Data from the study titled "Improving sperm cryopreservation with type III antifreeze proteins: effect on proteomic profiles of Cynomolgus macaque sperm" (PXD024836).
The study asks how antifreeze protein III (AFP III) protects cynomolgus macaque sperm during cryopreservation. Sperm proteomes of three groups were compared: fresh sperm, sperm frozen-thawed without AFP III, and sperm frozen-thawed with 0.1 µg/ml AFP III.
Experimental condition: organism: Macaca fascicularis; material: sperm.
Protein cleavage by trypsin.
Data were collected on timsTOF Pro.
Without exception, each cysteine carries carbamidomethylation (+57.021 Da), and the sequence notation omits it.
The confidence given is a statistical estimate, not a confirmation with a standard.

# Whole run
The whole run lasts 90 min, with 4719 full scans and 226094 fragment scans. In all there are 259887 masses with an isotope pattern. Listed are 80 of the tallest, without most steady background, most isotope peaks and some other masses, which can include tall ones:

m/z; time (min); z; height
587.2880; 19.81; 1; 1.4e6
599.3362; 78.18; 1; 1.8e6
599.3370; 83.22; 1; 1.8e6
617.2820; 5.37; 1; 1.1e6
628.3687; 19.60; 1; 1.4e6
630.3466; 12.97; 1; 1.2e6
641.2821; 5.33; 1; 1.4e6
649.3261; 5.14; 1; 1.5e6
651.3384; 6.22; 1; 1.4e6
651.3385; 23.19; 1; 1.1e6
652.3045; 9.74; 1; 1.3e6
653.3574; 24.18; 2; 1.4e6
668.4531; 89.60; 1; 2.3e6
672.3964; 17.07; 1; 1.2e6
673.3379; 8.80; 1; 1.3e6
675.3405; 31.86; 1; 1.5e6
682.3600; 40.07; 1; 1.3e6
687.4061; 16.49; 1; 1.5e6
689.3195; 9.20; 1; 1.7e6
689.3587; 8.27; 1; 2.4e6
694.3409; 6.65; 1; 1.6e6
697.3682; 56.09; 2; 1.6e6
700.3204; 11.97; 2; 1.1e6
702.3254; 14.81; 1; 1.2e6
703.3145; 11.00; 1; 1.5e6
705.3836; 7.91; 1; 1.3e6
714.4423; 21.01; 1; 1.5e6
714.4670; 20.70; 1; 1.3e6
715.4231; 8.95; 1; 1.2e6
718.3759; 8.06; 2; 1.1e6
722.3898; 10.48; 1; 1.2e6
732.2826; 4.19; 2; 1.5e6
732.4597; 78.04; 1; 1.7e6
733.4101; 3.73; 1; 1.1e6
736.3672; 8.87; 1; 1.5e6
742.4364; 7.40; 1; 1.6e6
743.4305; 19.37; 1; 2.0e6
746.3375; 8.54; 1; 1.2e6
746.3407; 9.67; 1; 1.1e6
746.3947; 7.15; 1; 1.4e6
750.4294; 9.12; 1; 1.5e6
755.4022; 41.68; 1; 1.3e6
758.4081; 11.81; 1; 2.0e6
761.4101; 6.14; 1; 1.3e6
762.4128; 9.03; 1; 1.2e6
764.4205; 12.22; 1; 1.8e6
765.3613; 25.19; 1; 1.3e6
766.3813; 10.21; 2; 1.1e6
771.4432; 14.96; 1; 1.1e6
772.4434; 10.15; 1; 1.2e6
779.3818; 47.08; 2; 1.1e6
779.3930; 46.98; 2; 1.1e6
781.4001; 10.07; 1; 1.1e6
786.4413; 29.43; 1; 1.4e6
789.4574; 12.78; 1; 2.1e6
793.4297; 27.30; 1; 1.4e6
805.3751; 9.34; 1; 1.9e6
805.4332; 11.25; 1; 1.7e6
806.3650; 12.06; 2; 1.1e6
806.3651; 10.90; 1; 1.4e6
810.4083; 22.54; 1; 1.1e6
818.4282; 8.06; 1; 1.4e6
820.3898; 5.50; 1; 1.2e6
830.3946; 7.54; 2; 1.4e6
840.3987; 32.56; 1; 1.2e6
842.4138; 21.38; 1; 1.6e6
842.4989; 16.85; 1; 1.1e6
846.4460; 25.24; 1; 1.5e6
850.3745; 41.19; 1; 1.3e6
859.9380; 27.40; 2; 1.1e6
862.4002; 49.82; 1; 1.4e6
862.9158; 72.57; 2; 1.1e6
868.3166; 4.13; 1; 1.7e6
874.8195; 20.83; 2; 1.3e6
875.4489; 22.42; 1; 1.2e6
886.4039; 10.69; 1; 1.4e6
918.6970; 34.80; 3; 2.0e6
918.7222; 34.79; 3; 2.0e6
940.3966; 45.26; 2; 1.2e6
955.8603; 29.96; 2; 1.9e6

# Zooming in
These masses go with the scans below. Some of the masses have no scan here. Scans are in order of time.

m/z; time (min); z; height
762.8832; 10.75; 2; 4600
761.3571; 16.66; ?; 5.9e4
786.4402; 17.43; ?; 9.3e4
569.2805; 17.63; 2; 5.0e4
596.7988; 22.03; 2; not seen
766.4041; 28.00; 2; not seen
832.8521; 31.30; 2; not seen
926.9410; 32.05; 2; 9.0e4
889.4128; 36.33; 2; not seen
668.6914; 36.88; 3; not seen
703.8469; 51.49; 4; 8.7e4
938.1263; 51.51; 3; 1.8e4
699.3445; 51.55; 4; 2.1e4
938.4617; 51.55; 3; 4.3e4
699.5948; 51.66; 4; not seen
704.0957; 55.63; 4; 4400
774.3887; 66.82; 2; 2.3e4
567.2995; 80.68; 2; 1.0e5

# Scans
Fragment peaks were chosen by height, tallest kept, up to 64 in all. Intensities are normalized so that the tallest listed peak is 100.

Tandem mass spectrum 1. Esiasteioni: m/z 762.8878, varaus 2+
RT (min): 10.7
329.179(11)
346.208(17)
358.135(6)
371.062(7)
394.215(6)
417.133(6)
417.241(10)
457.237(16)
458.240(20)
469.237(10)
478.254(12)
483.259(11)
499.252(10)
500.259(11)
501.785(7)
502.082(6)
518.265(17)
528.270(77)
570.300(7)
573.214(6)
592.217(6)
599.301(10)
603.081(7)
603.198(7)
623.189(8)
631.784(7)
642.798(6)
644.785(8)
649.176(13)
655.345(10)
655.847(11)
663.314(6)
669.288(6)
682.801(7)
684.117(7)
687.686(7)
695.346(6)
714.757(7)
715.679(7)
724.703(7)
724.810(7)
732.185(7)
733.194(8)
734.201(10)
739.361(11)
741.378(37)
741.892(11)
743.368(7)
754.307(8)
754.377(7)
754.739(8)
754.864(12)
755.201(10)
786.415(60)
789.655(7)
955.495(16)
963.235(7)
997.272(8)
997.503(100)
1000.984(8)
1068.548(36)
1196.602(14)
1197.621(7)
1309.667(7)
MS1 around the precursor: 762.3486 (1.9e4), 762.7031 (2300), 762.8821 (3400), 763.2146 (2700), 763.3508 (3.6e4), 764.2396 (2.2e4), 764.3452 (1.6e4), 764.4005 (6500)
Best candidate: SQIQAPNPK(carb)QQSR
Match confidence: 90%
Peak identities:
b3: 329.179
b4: 457.237
y8 2+: 499.252
y4-H2O: 500.259
y4: 518.265
b5: 528.270
y11 2+: 655.345
y11 2+ iso1: 655.847
b7: 739.361
precursor-NH3 2+: 754.377
y6: 786.415
y8: 997.503
y9: 1068.548
y10: 1196.602
y11: 1309.667

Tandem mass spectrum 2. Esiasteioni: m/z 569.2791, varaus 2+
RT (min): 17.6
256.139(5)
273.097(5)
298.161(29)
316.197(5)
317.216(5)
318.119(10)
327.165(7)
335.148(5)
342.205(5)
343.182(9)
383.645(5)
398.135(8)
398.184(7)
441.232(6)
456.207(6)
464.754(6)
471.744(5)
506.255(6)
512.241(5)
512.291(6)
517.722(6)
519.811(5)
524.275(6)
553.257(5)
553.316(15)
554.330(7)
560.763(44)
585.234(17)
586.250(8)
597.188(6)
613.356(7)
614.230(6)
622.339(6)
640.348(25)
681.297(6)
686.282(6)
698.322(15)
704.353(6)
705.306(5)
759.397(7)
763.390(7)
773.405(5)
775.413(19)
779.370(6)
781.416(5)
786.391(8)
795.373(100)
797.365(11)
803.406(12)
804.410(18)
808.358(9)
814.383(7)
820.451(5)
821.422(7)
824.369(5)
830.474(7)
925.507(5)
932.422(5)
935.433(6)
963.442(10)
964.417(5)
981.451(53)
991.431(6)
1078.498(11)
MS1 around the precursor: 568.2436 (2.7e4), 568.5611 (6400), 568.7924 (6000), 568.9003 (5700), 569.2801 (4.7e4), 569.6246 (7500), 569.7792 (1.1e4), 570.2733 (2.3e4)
Best candidate: RWPISYCR
Match confidence: 99%
Peak identities:
y2-NH3: 318.119
y2: 335.148
b2: 343.182
y6 2+: 398.184
b4: 553.316
precursor-NH3 2+: 560.763
y4: 585.234
b5-H2O: 622.339
b5: 640.348
y5-NH3: 681.297
y5: 698.322
a6: 775.413
b6-NH3: 786.391
y6: 795.373
b6: 803.406
b7: 963.442
y7-NH3: 964.417
y7: 981.451

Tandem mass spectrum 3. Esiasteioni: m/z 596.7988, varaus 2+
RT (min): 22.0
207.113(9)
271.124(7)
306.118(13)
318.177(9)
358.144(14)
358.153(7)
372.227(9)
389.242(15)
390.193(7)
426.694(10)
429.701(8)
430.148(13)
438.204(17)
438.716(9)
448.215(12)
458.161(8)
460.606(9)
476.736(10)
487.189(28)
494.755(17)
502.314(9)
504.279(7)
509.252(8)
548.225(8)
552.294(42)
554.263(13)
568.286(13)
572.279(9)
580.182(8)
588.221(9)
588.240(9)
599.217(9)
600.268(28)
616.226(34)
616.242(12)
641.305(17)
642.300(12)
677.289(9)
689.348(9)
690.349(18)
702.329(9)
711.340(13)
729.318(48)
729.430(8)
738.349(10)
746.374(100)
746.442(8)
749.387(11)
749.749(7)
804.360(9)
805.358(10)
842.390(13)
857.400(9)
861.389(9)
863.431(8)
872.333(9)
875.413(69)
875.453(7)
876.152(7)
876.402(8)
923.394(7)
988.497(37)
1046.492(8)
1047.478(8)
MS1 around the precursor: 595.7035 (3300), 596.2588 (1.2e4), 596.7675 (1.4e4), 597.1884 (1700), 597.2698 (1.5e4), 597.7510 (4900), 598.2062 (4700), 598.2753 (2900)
Best candidate: GFIEGHYELK
Match confidence: 99%
Peak identities:
b3: 318.177
int(GHY): 358.144
y3: 389.242
y7-NH3 2+: 429.701
y7 2+: 438.204
int(EGHY): 487.189
y8 2+: 494.755
y4: 552.294
y9 2+: 568.286
b6: 641.305
y5: 689.348
y6: 746.374
b7: 804.360
y7-H2O: 857.400
y7: 875.413
y8: 988.497
b9: 1046.492

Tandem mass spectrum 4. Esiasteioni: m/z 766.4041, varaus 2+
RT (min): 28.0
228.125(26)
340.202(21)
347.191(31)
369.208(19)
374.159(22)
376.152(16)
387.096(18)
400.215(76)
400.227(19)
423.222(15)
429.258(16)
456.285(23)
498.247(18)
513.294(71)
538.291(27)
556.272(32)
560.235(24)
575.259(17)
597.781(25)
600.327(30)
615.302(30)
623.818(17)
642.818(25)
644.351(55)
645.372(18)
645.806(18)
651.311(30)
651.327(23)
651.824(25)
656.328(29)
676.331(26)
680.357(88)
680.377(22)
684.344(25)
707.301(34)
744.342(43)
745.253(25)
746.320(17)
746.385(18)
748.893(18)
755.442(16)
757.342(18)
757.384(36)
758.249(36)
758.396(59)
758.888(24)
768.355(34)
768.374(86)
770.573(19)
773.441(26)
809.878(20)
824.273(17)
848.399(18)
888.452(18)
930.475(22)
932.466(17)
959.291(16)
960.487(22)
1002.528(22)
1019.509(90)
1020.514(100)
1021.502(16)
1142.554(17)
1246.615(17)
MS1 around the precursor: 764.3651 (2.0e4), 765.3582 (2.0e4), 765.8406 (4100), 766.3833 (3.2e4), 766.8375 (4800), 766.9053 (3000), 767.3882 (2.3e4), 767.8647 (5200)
Best candidate: TALNISCKPTVAEK
Match confidence: 99%
Peak identities:
y3: 347.191
int(PTVA): 369.208
b4: 400.215
int(PTVAE): 498.247
b5: 513.294
b6: 600.327
y11-NH3 2+: 615.302
y11 2+: 623.818
y6: 644.351
y12 2+: 680.357
b13-H2O 2+: 684.344
b8: 888.452
y8: 932.466
y9: 1019.509
y9 iso1: 1020.514

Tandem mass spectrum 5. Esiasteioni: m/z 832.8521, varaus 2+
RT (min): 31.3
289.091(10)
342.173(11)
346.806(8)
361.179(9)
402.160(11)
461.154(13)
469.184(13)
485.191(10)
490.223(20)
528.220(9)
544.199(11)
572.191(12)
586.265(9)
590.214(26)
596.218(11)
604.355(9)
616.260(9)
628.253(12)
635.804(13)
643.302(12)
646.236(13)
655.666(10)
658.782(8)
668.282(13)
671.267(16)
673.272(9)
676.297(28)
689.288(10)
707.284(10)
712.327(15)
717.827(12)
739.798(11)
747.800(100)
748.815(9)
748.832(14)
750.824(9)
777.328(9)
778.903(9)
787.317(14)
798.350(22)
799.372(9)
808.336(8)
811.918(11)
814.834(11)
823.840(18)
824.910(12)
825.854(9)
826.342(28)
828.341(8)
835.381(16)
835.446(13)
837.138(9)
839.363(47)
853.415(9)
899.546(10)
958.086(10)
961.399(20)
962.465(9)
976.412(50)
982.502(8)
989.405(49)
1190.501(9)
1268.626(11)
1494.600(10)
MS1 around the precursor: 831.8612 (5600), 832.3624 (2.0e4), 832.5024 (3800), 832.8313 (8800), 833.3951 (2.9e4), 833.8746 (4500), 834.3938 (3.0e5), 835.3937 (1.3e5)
Best candidate: GICGSDVHYWEEGR
Match confidence: 99%
Peak identities:
y3: 361.179
y4: 490.223
b6: 590.214
y11-H2O 2+: 658.782
b7-H2O: 671.267
y5: 676.297
b7: 689.288
y12 2+: 747.800
a8: 798.350
b8-H2O: 808.336
precursor-H2O 2+: 823.840
b8: 826.342
y6: 839.363
y7: 976.412
b9: 989.405
y9: 1190.501
y12: 1494.600

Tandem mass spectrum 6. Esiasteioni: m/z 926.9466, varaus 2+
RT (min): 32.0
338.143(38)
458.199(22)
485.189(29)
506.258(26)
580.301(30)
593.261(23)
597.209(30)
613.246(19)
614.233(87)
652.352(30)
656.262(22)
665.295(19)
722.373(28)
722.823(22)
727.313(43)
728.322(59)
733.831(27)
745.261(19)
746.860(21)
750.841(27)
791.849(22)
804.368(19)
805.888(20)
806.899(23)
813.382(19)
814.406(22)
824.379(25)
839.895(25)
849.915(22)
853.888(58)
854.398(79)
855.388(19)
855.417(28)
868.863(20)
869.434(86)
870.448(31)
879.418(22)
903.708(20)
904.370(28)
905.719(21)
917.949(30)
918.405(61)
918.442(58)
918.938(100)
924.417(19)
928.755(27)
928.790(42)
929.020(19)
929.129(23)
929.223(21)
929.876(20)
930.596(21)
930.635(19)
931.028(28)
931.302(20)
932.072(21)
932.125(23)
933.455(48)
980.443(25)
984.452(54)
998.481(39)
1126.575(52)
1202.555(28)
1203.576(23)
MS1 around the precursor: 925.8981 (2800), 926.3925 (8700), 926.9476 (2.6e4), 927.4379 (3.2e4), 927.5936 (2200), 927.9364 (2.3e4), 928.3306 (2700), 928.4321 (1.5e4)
Best candidate: PGSNEEIKEFAAGYNVK
Match confidence: 99%
Peak identities:
b4-H2O: 338.143
b5: 485.189
y4-NH3: 506.258
y5: 580.301
b11-NH3 2+: 593.261
b6-NH3: 597.209
b6: 614.233
y7: 722.373
b7: 727.313
b15 2+: 804.368
y15 2+: 849.915
b16 2+: 853.888
b8: 855.417
y8: 869.434
precursor-H2O 2+: 917.949
precursor-NH3 2+: 918.442
precursor-NH3 2+ iso1: 918.938
b9: 984.452
y9: 998.481
y10: 1126.575
b11: 1202.555

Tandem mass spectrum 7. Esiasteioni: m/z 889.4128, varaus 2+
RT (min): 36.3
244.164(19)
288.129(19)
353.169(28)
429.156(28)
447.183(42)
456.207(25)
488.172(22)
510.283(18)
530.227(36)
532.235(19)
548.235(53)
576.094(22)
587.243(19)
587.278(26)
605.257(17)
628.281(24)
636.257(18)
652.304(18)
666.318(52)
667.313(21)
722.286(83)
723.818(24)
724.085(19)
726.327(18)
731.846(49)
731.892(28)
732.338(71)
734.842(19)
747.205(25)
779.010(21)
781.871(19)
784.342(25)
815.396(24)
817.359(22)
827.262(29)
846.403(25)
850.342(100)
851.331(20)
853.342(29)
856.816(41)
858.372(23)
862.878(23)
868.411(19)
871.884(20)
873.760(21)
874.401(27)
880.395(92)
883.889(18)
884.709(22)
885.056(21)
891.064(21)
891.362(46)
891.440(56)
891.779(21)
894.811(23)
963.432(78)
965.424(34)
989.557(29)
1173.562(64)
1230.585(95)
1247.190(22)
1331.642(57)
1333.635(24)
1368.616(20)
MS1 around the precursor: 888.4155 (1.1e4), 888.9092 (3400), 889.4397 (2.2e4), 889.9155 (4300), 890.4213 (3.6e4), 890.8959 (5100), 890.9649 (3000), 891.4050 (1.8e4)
Best candidate: ESVMTGPLLQSCCAPK
Match confidence: 99%
Peak identities:
y2: 244.164
b4: 447.183
b5-H2O: 530.227
b5: 548.235
b6-H2O: 587.243
y10 2+: 587.278
b6: 605.257
y12 2+: 666.318
y6: 722.286
y13 2+: 731.846
b8: 815.396
y7: 850.342
precursor-H2O 2+: 880.395
y8: 963.432
y10: 1173.562
y11: 1230.585
y12: 1331.642

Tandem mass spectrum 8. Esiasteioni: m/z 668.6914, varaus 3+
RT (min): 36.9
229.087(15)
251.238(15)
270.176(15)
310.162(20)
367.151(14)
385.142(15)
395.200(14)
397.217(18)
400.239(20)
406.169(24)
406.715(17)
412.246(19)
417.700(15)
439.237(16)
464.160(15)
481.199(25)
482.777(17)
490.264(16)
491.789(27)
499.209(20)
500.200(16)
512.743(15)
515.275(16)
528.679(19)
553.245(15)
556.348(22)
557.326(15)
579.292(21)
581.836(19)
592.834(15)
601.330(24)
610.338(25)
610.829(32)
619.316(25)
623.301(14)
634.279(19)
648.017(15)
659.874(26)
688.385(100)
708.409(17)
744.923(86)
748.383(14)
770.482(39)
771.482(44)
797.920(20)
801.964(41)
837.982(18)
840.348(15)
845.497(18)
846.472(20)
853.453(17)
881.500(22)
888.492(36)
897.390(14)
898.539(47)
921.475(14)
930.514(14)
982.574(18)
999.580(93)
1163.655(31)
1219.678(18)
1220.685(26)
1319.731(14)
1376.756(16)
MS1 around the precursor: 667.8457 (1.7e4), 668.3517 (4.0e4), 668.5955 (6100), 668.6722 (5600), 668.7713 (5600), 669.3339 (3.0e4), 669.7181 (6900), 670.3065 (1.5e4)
Best candidate: NNSSLIGVGYTQTLRPGVK
Match confidence: 99%
Peak identities:
b2: 229.087
int(IGV): 270.176
b4-H2O: 385.142
y9-NH3 2+: 491.789
b5-NH3: 499.209
y5: 556.348
y10 2+: 581.836
y11-H2O 2+: 601.330
y11 2+: 610.338
y12 2+: 659.874
y13 2+: 688.385
y14 2+: 744.923
y7: 770.482
y8-NH3: 881.500
y17 2+: 888.492
y8: 898.539
y9-NH3: 982.574
y9: 999.580
y11: 1219.678
y11 iso1: 1220.685

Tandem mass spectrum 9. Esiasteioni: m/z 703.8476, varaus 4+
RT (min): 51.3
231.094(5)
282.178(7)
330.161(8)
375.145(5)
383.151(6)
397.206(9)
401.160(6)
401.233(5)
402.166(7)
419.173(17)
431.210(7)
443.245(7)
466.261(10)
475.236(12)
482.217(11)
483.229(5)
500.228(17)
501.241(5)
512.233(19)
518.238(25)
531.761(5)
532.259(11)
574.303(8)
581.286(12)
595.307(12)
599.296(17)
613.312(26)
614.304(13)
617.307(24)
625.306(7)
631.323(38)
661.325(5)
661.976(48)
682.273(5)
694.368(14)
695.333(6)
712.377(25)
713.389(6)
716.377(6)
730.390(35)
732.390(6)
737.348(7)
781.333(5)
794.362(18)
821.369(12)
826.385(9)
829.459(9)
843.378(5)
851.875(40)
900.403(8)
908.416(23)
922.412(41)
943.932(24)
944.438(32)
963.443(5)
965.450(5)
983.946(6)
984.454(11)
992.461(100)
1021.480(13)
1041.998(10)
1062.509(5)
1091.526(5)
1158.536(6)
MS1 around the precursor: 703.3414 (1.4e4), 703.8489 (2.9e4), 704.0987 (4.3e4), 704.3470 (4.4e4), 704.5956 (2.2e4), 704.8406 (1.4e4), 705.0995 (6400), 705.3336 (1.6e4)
Best candidate: IVSTTEVVPALDDLNSHVTCSVYHR
Match confidence: 99%
Peak identities:
int(TE): 231.094
b3-H2O: 282.178
int(TEV): 330.161
int(PALD): 397.206
b4: 401.233
int(STTE): 419.173
int(TTEV): 431.210
y3: 475.236
int(PALDD): 512.233
y4: 574.303
b6-H2O: 613.312
b6: 631.323
y17 3+: 661.976
b7-H2O: 712.377
b7: 730.390
y13 2+: 794.362
y6: 821.369
b8: 829.459
y14 2+: 851.875
y15 2+: 908.416
y7: 922.412
y16 2+: 943.932
y16 2+ iso1: 944.438
y17-NH3 2+: 983.946
y17-NH3 2+ iso1: 984.454
y17 2+: 992.461
y8: 1021.480
y18 2+: 1041.998
y19 2+: 1091.526
y9: 1158.536

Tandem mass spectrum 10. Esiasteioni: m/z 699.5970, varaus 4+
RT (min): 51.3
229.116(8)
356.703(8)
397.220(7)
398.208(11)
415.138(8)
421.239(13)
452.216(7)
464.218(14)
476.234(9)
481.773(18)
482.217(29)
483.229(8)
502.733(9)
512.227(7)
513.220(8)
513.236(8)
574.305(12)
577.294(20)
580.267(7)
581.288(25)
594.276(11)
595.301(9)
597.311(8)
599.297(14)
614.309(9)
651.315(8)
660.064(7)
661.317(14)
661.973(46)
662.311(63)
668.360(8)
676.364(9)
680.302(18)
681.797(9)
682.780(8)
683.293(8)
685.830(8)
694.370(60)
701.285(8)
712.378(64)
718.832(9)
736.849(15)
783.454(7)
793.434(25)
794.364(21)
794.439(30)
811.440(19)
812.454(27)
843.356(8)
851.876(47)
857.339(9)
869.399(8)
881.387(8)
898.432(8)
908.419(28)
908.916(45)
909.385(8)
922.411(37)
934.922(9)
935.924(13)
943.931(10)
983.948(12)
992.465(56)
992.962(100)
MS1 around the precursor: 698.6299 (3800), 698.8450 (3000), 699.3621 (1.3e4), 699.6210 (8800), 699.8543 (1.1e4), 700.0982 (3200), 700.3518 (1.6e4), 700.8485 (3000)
Best candidate: not identified

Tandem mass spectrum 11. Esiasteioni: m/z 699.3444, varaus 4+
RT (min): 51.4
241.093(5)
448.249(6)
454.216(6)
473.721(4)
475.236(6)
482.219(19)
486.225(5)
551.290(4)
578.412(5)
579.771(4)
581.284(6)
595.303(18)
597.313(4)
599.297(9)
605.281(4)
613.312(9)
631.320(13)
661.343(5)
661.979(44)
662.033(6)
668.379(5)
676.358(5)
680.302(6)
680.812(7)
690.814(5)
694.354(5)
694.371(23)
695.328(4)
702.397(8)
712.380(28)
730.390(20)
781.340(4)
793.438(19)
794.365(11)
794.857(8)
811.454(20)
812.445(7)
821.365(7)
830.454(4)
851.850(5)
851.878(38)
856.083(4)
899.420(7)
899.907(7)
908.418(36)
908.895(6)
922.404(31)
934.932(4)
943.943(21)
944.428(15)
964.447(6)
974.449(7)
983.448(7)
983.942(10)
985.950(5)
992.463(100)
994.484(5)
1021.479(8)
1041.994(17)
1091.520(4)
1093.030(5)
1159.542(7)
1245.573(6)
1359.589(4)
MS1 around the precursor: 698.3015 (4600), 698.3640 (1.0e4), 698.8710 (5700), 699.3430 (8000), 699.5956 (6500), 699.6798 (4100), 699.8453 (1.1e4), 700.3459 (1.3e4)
Best candidate: IVST(-h2o)TEVVPALDDLNSHVTCSVYHR
Match confidence: 25%
Could also be: IVSTT(-h2o)EVVPALDDLNSHVTCSVYHR 25%; IVS(-h2o)TTEVVPALDDLNSHVTCSVYHR 20%; IVSTTE(-h2o)VVPALDDLNSHVTCSVYHR 15%
Same sequence; the site is what is uncertain.
Peak identities (first sequence):
y3: 475.236
y9 2+: 579.771
b6-H2O: 595.303
b6: 613.312
y5: 661.343
y17 3+: 661.979
y11 2+: 680.302
b7-H2O: 694.371
b7: 712.380
b8-H2O: 793.438
y13 2+: 794.365
b8: 811.454
y6: 821.365
y14 2+: 851.878
y15-H2O 2+: 899.420
y15-NH3 2+: 899.907
y15 2+: 908.418
y7: 922.404
y16-H2O 2+: 934.932
y16 2+: 943.943
y17-H2O 2+: 983.448
y17-NH3 2+: 983.942
y17 2+: 992.463
y8: 1021.479
y18 2+: 1041.994
y19 2+: 1091.520
y10: 1245.573
y11: 1359.589

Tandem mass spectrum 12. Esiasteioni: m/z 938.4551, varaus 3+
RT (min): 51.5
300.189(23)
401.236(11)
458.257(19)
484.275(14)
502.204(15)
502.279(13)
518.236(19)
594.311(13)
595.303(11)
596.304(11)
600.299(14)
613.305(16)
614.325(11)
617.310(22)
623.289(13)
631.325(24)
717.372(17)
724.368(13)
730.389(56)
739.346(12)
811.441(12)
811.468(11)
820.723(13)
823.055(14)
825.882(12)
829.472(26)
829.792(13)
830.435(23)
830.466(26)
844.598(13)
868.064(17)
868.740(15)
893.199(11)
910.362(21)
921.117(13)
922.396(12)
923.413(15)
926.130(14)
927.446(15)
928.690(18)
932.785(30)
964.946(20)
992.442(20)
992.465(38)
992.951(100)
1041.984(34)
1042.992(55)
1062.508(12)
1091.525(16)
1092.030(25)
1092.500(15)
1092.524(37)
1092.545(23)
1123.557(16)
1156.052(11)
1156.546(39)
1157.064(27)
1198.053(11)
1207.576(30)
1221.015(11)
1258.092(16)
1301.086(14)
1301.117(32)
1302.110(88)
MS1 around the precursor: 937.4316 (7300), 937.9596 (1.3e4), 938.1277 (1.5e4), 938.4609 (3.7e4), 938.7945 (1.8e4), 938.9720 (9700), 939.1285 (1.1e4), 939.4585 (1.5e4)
Best candidate: IVSTTEVVPALDDLNSHVTCSVYHR with an M+1 precursor
Match confidence: 45%
Could also be: IVSTTEVVPALDDLN(deam)SHVTCSVYHR 40%; something unlisted 15%
Either deamidation, or the instrument picked a heavier isotope.
Peak identities (first sequence):
b3: 300.189
b4: 401.236
b5-H2O: 484.275
b5: 502.279
b6-H2O: 613.305
y10 2+: 623.289
b6: 631.325
b7: 730.389
b8-H2O: 811.441
b8: 829.472
y17 2+: 992.465
y18 2+: 1041.984
y19 2+: 1091.525
y19 2+ iso1: 1092.030
y19 2+ iso2: 1092.524
y20 2+: 1156.052
y20 2+ iso1: 1156.546
y21-NH3 2+: 1198.053

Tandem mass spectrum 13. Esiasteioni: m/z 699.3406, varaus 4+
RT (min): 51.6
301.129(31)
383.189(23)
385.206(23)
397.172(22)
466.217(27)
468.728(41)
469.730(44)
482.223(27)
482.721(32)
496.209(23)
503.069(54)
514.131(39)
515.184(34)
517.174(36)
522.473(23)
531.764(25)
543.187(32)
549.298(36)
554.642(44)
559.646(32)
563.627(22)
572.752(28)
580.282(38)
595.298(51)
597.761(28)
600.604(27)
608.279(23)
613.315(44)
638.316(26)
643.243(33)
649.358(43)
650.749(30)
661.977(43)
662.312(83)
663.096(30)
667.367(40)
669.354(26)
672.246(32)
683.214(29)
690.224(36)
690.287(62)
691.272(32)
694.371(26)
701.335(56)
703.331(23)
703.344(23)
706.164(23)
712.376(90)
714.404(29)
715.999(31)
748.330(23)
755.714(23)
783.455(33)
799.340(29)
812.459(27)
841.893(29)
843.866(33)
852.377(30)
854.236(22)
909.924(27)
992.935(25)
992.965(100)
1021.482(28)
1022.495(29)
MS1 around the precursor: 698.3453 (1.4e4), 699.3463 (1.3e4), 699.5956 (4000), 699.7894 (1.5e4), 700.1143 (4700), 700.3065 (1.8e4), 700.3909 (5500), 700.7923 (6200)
Best candidate: unidentified

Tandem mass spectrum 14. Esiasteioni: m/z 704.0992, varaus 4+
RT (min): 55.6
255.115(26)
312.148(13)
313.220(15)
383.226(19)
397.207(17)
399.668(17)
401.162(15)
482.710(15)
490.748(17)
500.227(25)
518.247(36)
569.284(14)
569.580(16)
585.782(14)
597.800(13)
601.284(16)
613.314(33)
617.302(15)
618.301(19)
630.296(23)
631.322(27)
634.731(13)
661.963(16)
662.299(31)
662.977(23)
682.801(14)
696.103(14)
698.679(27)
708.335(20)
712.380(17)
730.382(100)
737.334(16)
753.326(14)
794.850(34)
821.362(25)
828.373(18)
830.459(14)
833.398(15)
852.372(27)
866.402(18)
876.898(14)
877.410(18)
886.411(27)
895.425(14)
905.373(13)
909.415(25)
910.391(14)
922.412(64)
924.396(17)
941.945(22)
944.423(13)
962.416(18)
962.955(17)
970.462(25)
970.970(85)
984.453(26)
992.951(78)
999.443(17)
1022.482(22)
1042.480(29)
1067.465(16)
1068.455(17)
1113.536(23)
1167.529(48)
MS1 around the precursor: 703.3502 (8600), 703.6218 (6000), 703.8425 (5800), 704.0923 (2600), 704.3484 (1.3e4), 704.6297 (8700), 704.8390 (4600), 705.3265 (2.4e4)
Relative to scan 9, the neutral mass is about 1.01 Da heavier. Shared peaks include that scan's b6, b7, y6 and y7. Shifted by that mass, divided by the ion's charge: scan 9's y13 2+ to 794.850, y14 2+ to 852.372, y16 2+ to 944.423, y17 2+ to 992.951, y17 3+ to 662.299.
Best candidate: IVSTTEVVPALDDLN(deam)SHVTCSVYHR
Match confidence: 85%
Could also be: something unlisted 15%
Peak identities:
b4-H2O: 383.226
b6-H2O: 613.314
b6: 631.322
y17 3+: 662.299
b7-H2O: 712.380
b7: 730.382
y12 2+: 737.334
y13 2+: 794.850
y6: 821.362
y14 2+: 852.372
y7-NH3: 905.373
y7: 922.412
y16 2+: 944.423
y17 2+: 992.951
y18 2+: 1042.480

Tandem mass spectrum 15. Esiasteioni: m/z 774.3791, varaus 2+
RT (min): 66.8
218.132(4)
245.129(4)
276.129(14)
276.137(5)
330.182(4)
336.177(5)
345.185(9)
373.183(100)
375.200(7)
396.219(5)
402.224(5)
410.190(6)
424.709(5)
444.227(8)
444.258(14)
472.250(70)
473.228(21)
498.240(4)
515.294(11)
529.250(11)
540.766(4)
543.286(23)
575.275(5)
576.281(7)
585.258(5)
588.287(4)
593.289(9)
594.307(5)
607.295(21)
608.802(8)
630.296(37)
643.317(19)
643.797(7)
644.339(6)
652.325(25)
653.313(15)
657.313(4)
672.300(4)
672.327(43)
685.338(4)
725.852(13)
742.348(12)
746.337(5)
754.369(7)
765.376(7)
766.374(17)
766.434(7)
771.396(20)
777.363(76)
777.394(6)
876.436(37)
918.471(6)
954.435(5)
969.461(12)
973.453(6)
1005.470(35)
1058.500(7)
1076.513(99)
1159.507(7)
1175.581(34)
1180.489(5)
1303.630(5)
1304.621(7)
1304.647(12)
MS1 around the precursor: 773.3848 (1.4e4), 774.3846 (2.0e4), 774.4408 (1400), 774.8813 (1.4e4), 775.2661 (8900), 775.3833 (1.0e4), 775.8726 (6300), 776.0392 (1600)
Best candidate: PFQVAEVFTGHMGK
Match confidence: 99%
Peak identities:
b2: 245.129
int(FQ): 276.129
a3: 345.185
b3: 373.183
int(FQV): 375.200
a4: 444.258
b4: 472.250
a5: 515.294
y5: 529.250
b5: 543.286
y11 2+: 588.287
b11 2+: 607.295
y6: 630.296
y12-H2O 2+: 643.317
y12 2+: 652.325
b6: 672.327
y13 2+: 725.852
b7-NH3: 754.369
precursor-H2O 2+: 765.376
b7: 771.396
y7: 777.363
y8: 876.436
b8: 918.471
y9: 1005.470
y10-H2O: 1058.500
y10: 1076.513
y11: 1175.581
y12: 1303.630

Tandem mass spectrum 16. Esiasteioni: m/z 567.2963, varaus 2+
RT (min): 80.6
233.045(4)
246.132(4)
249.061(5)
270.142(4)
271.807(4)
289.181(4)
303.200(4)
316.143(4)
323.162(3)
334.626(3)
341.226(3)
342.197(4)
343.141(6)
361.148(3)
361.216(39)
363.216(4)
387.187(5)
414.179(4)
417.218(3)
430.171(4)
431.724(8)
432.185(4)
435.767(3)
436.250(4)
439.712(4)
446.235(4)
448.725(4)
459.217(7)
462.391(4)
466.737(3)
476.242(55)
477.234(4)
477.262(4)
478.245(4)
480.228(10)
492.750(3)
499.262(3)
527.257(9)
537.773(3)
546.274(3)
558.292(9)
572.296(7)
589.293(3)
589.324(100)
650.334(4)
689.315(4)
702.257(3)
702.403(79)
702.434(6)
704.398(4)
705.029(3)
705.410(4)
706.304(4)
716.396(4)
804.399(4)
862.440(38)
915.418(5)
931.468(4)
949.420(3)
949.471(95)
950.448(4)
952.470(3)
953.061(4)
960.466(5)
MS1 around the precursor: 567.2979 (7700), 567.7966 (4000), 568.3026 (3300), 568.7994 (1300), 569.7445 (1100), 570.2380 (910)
Best candidate: unassigned

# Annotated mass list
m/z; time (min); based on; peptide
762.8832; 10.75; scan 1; SQIQAPNPK(carb)QQSR
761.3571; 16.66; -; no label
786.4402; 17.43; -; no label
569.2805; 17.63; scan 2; RWPISYCR
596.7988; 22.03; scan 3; GFIEGHYELK
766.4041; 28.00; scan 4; TALNISCKPTVAEK
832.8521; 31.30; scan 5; GICGSDVHYWEEGR
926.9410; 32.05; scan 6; PGSNEEIKEFAAGYNVK
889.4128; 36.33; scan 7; ESVMTGPLLQSCCAPK
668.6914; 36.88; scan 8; NNSSLIGVGYTQTLRPGVK
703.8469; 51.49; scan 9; IVSTTEVVPALDDLNSHVTCSVYHR
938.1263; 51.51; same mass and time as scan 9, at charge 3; IVSTTEVVPALDDLNSHVTCSVYHR
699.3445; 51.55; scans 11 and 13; IVST(-h2o)TEVVPALDDLNSHVTCSVYHR (site uncertain)
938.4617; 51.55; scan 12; IVSTTEVVPALDDLNSHVTCSVYHR with an M+1 precursor (uncertain)
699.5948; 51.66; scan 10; no label
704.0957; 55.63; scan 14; IVSTTEVVPALDDLN(deam)SHVTCSVYHR
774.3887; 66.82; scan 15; PFQVAEVFTGHMGK
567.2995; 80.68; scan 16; no label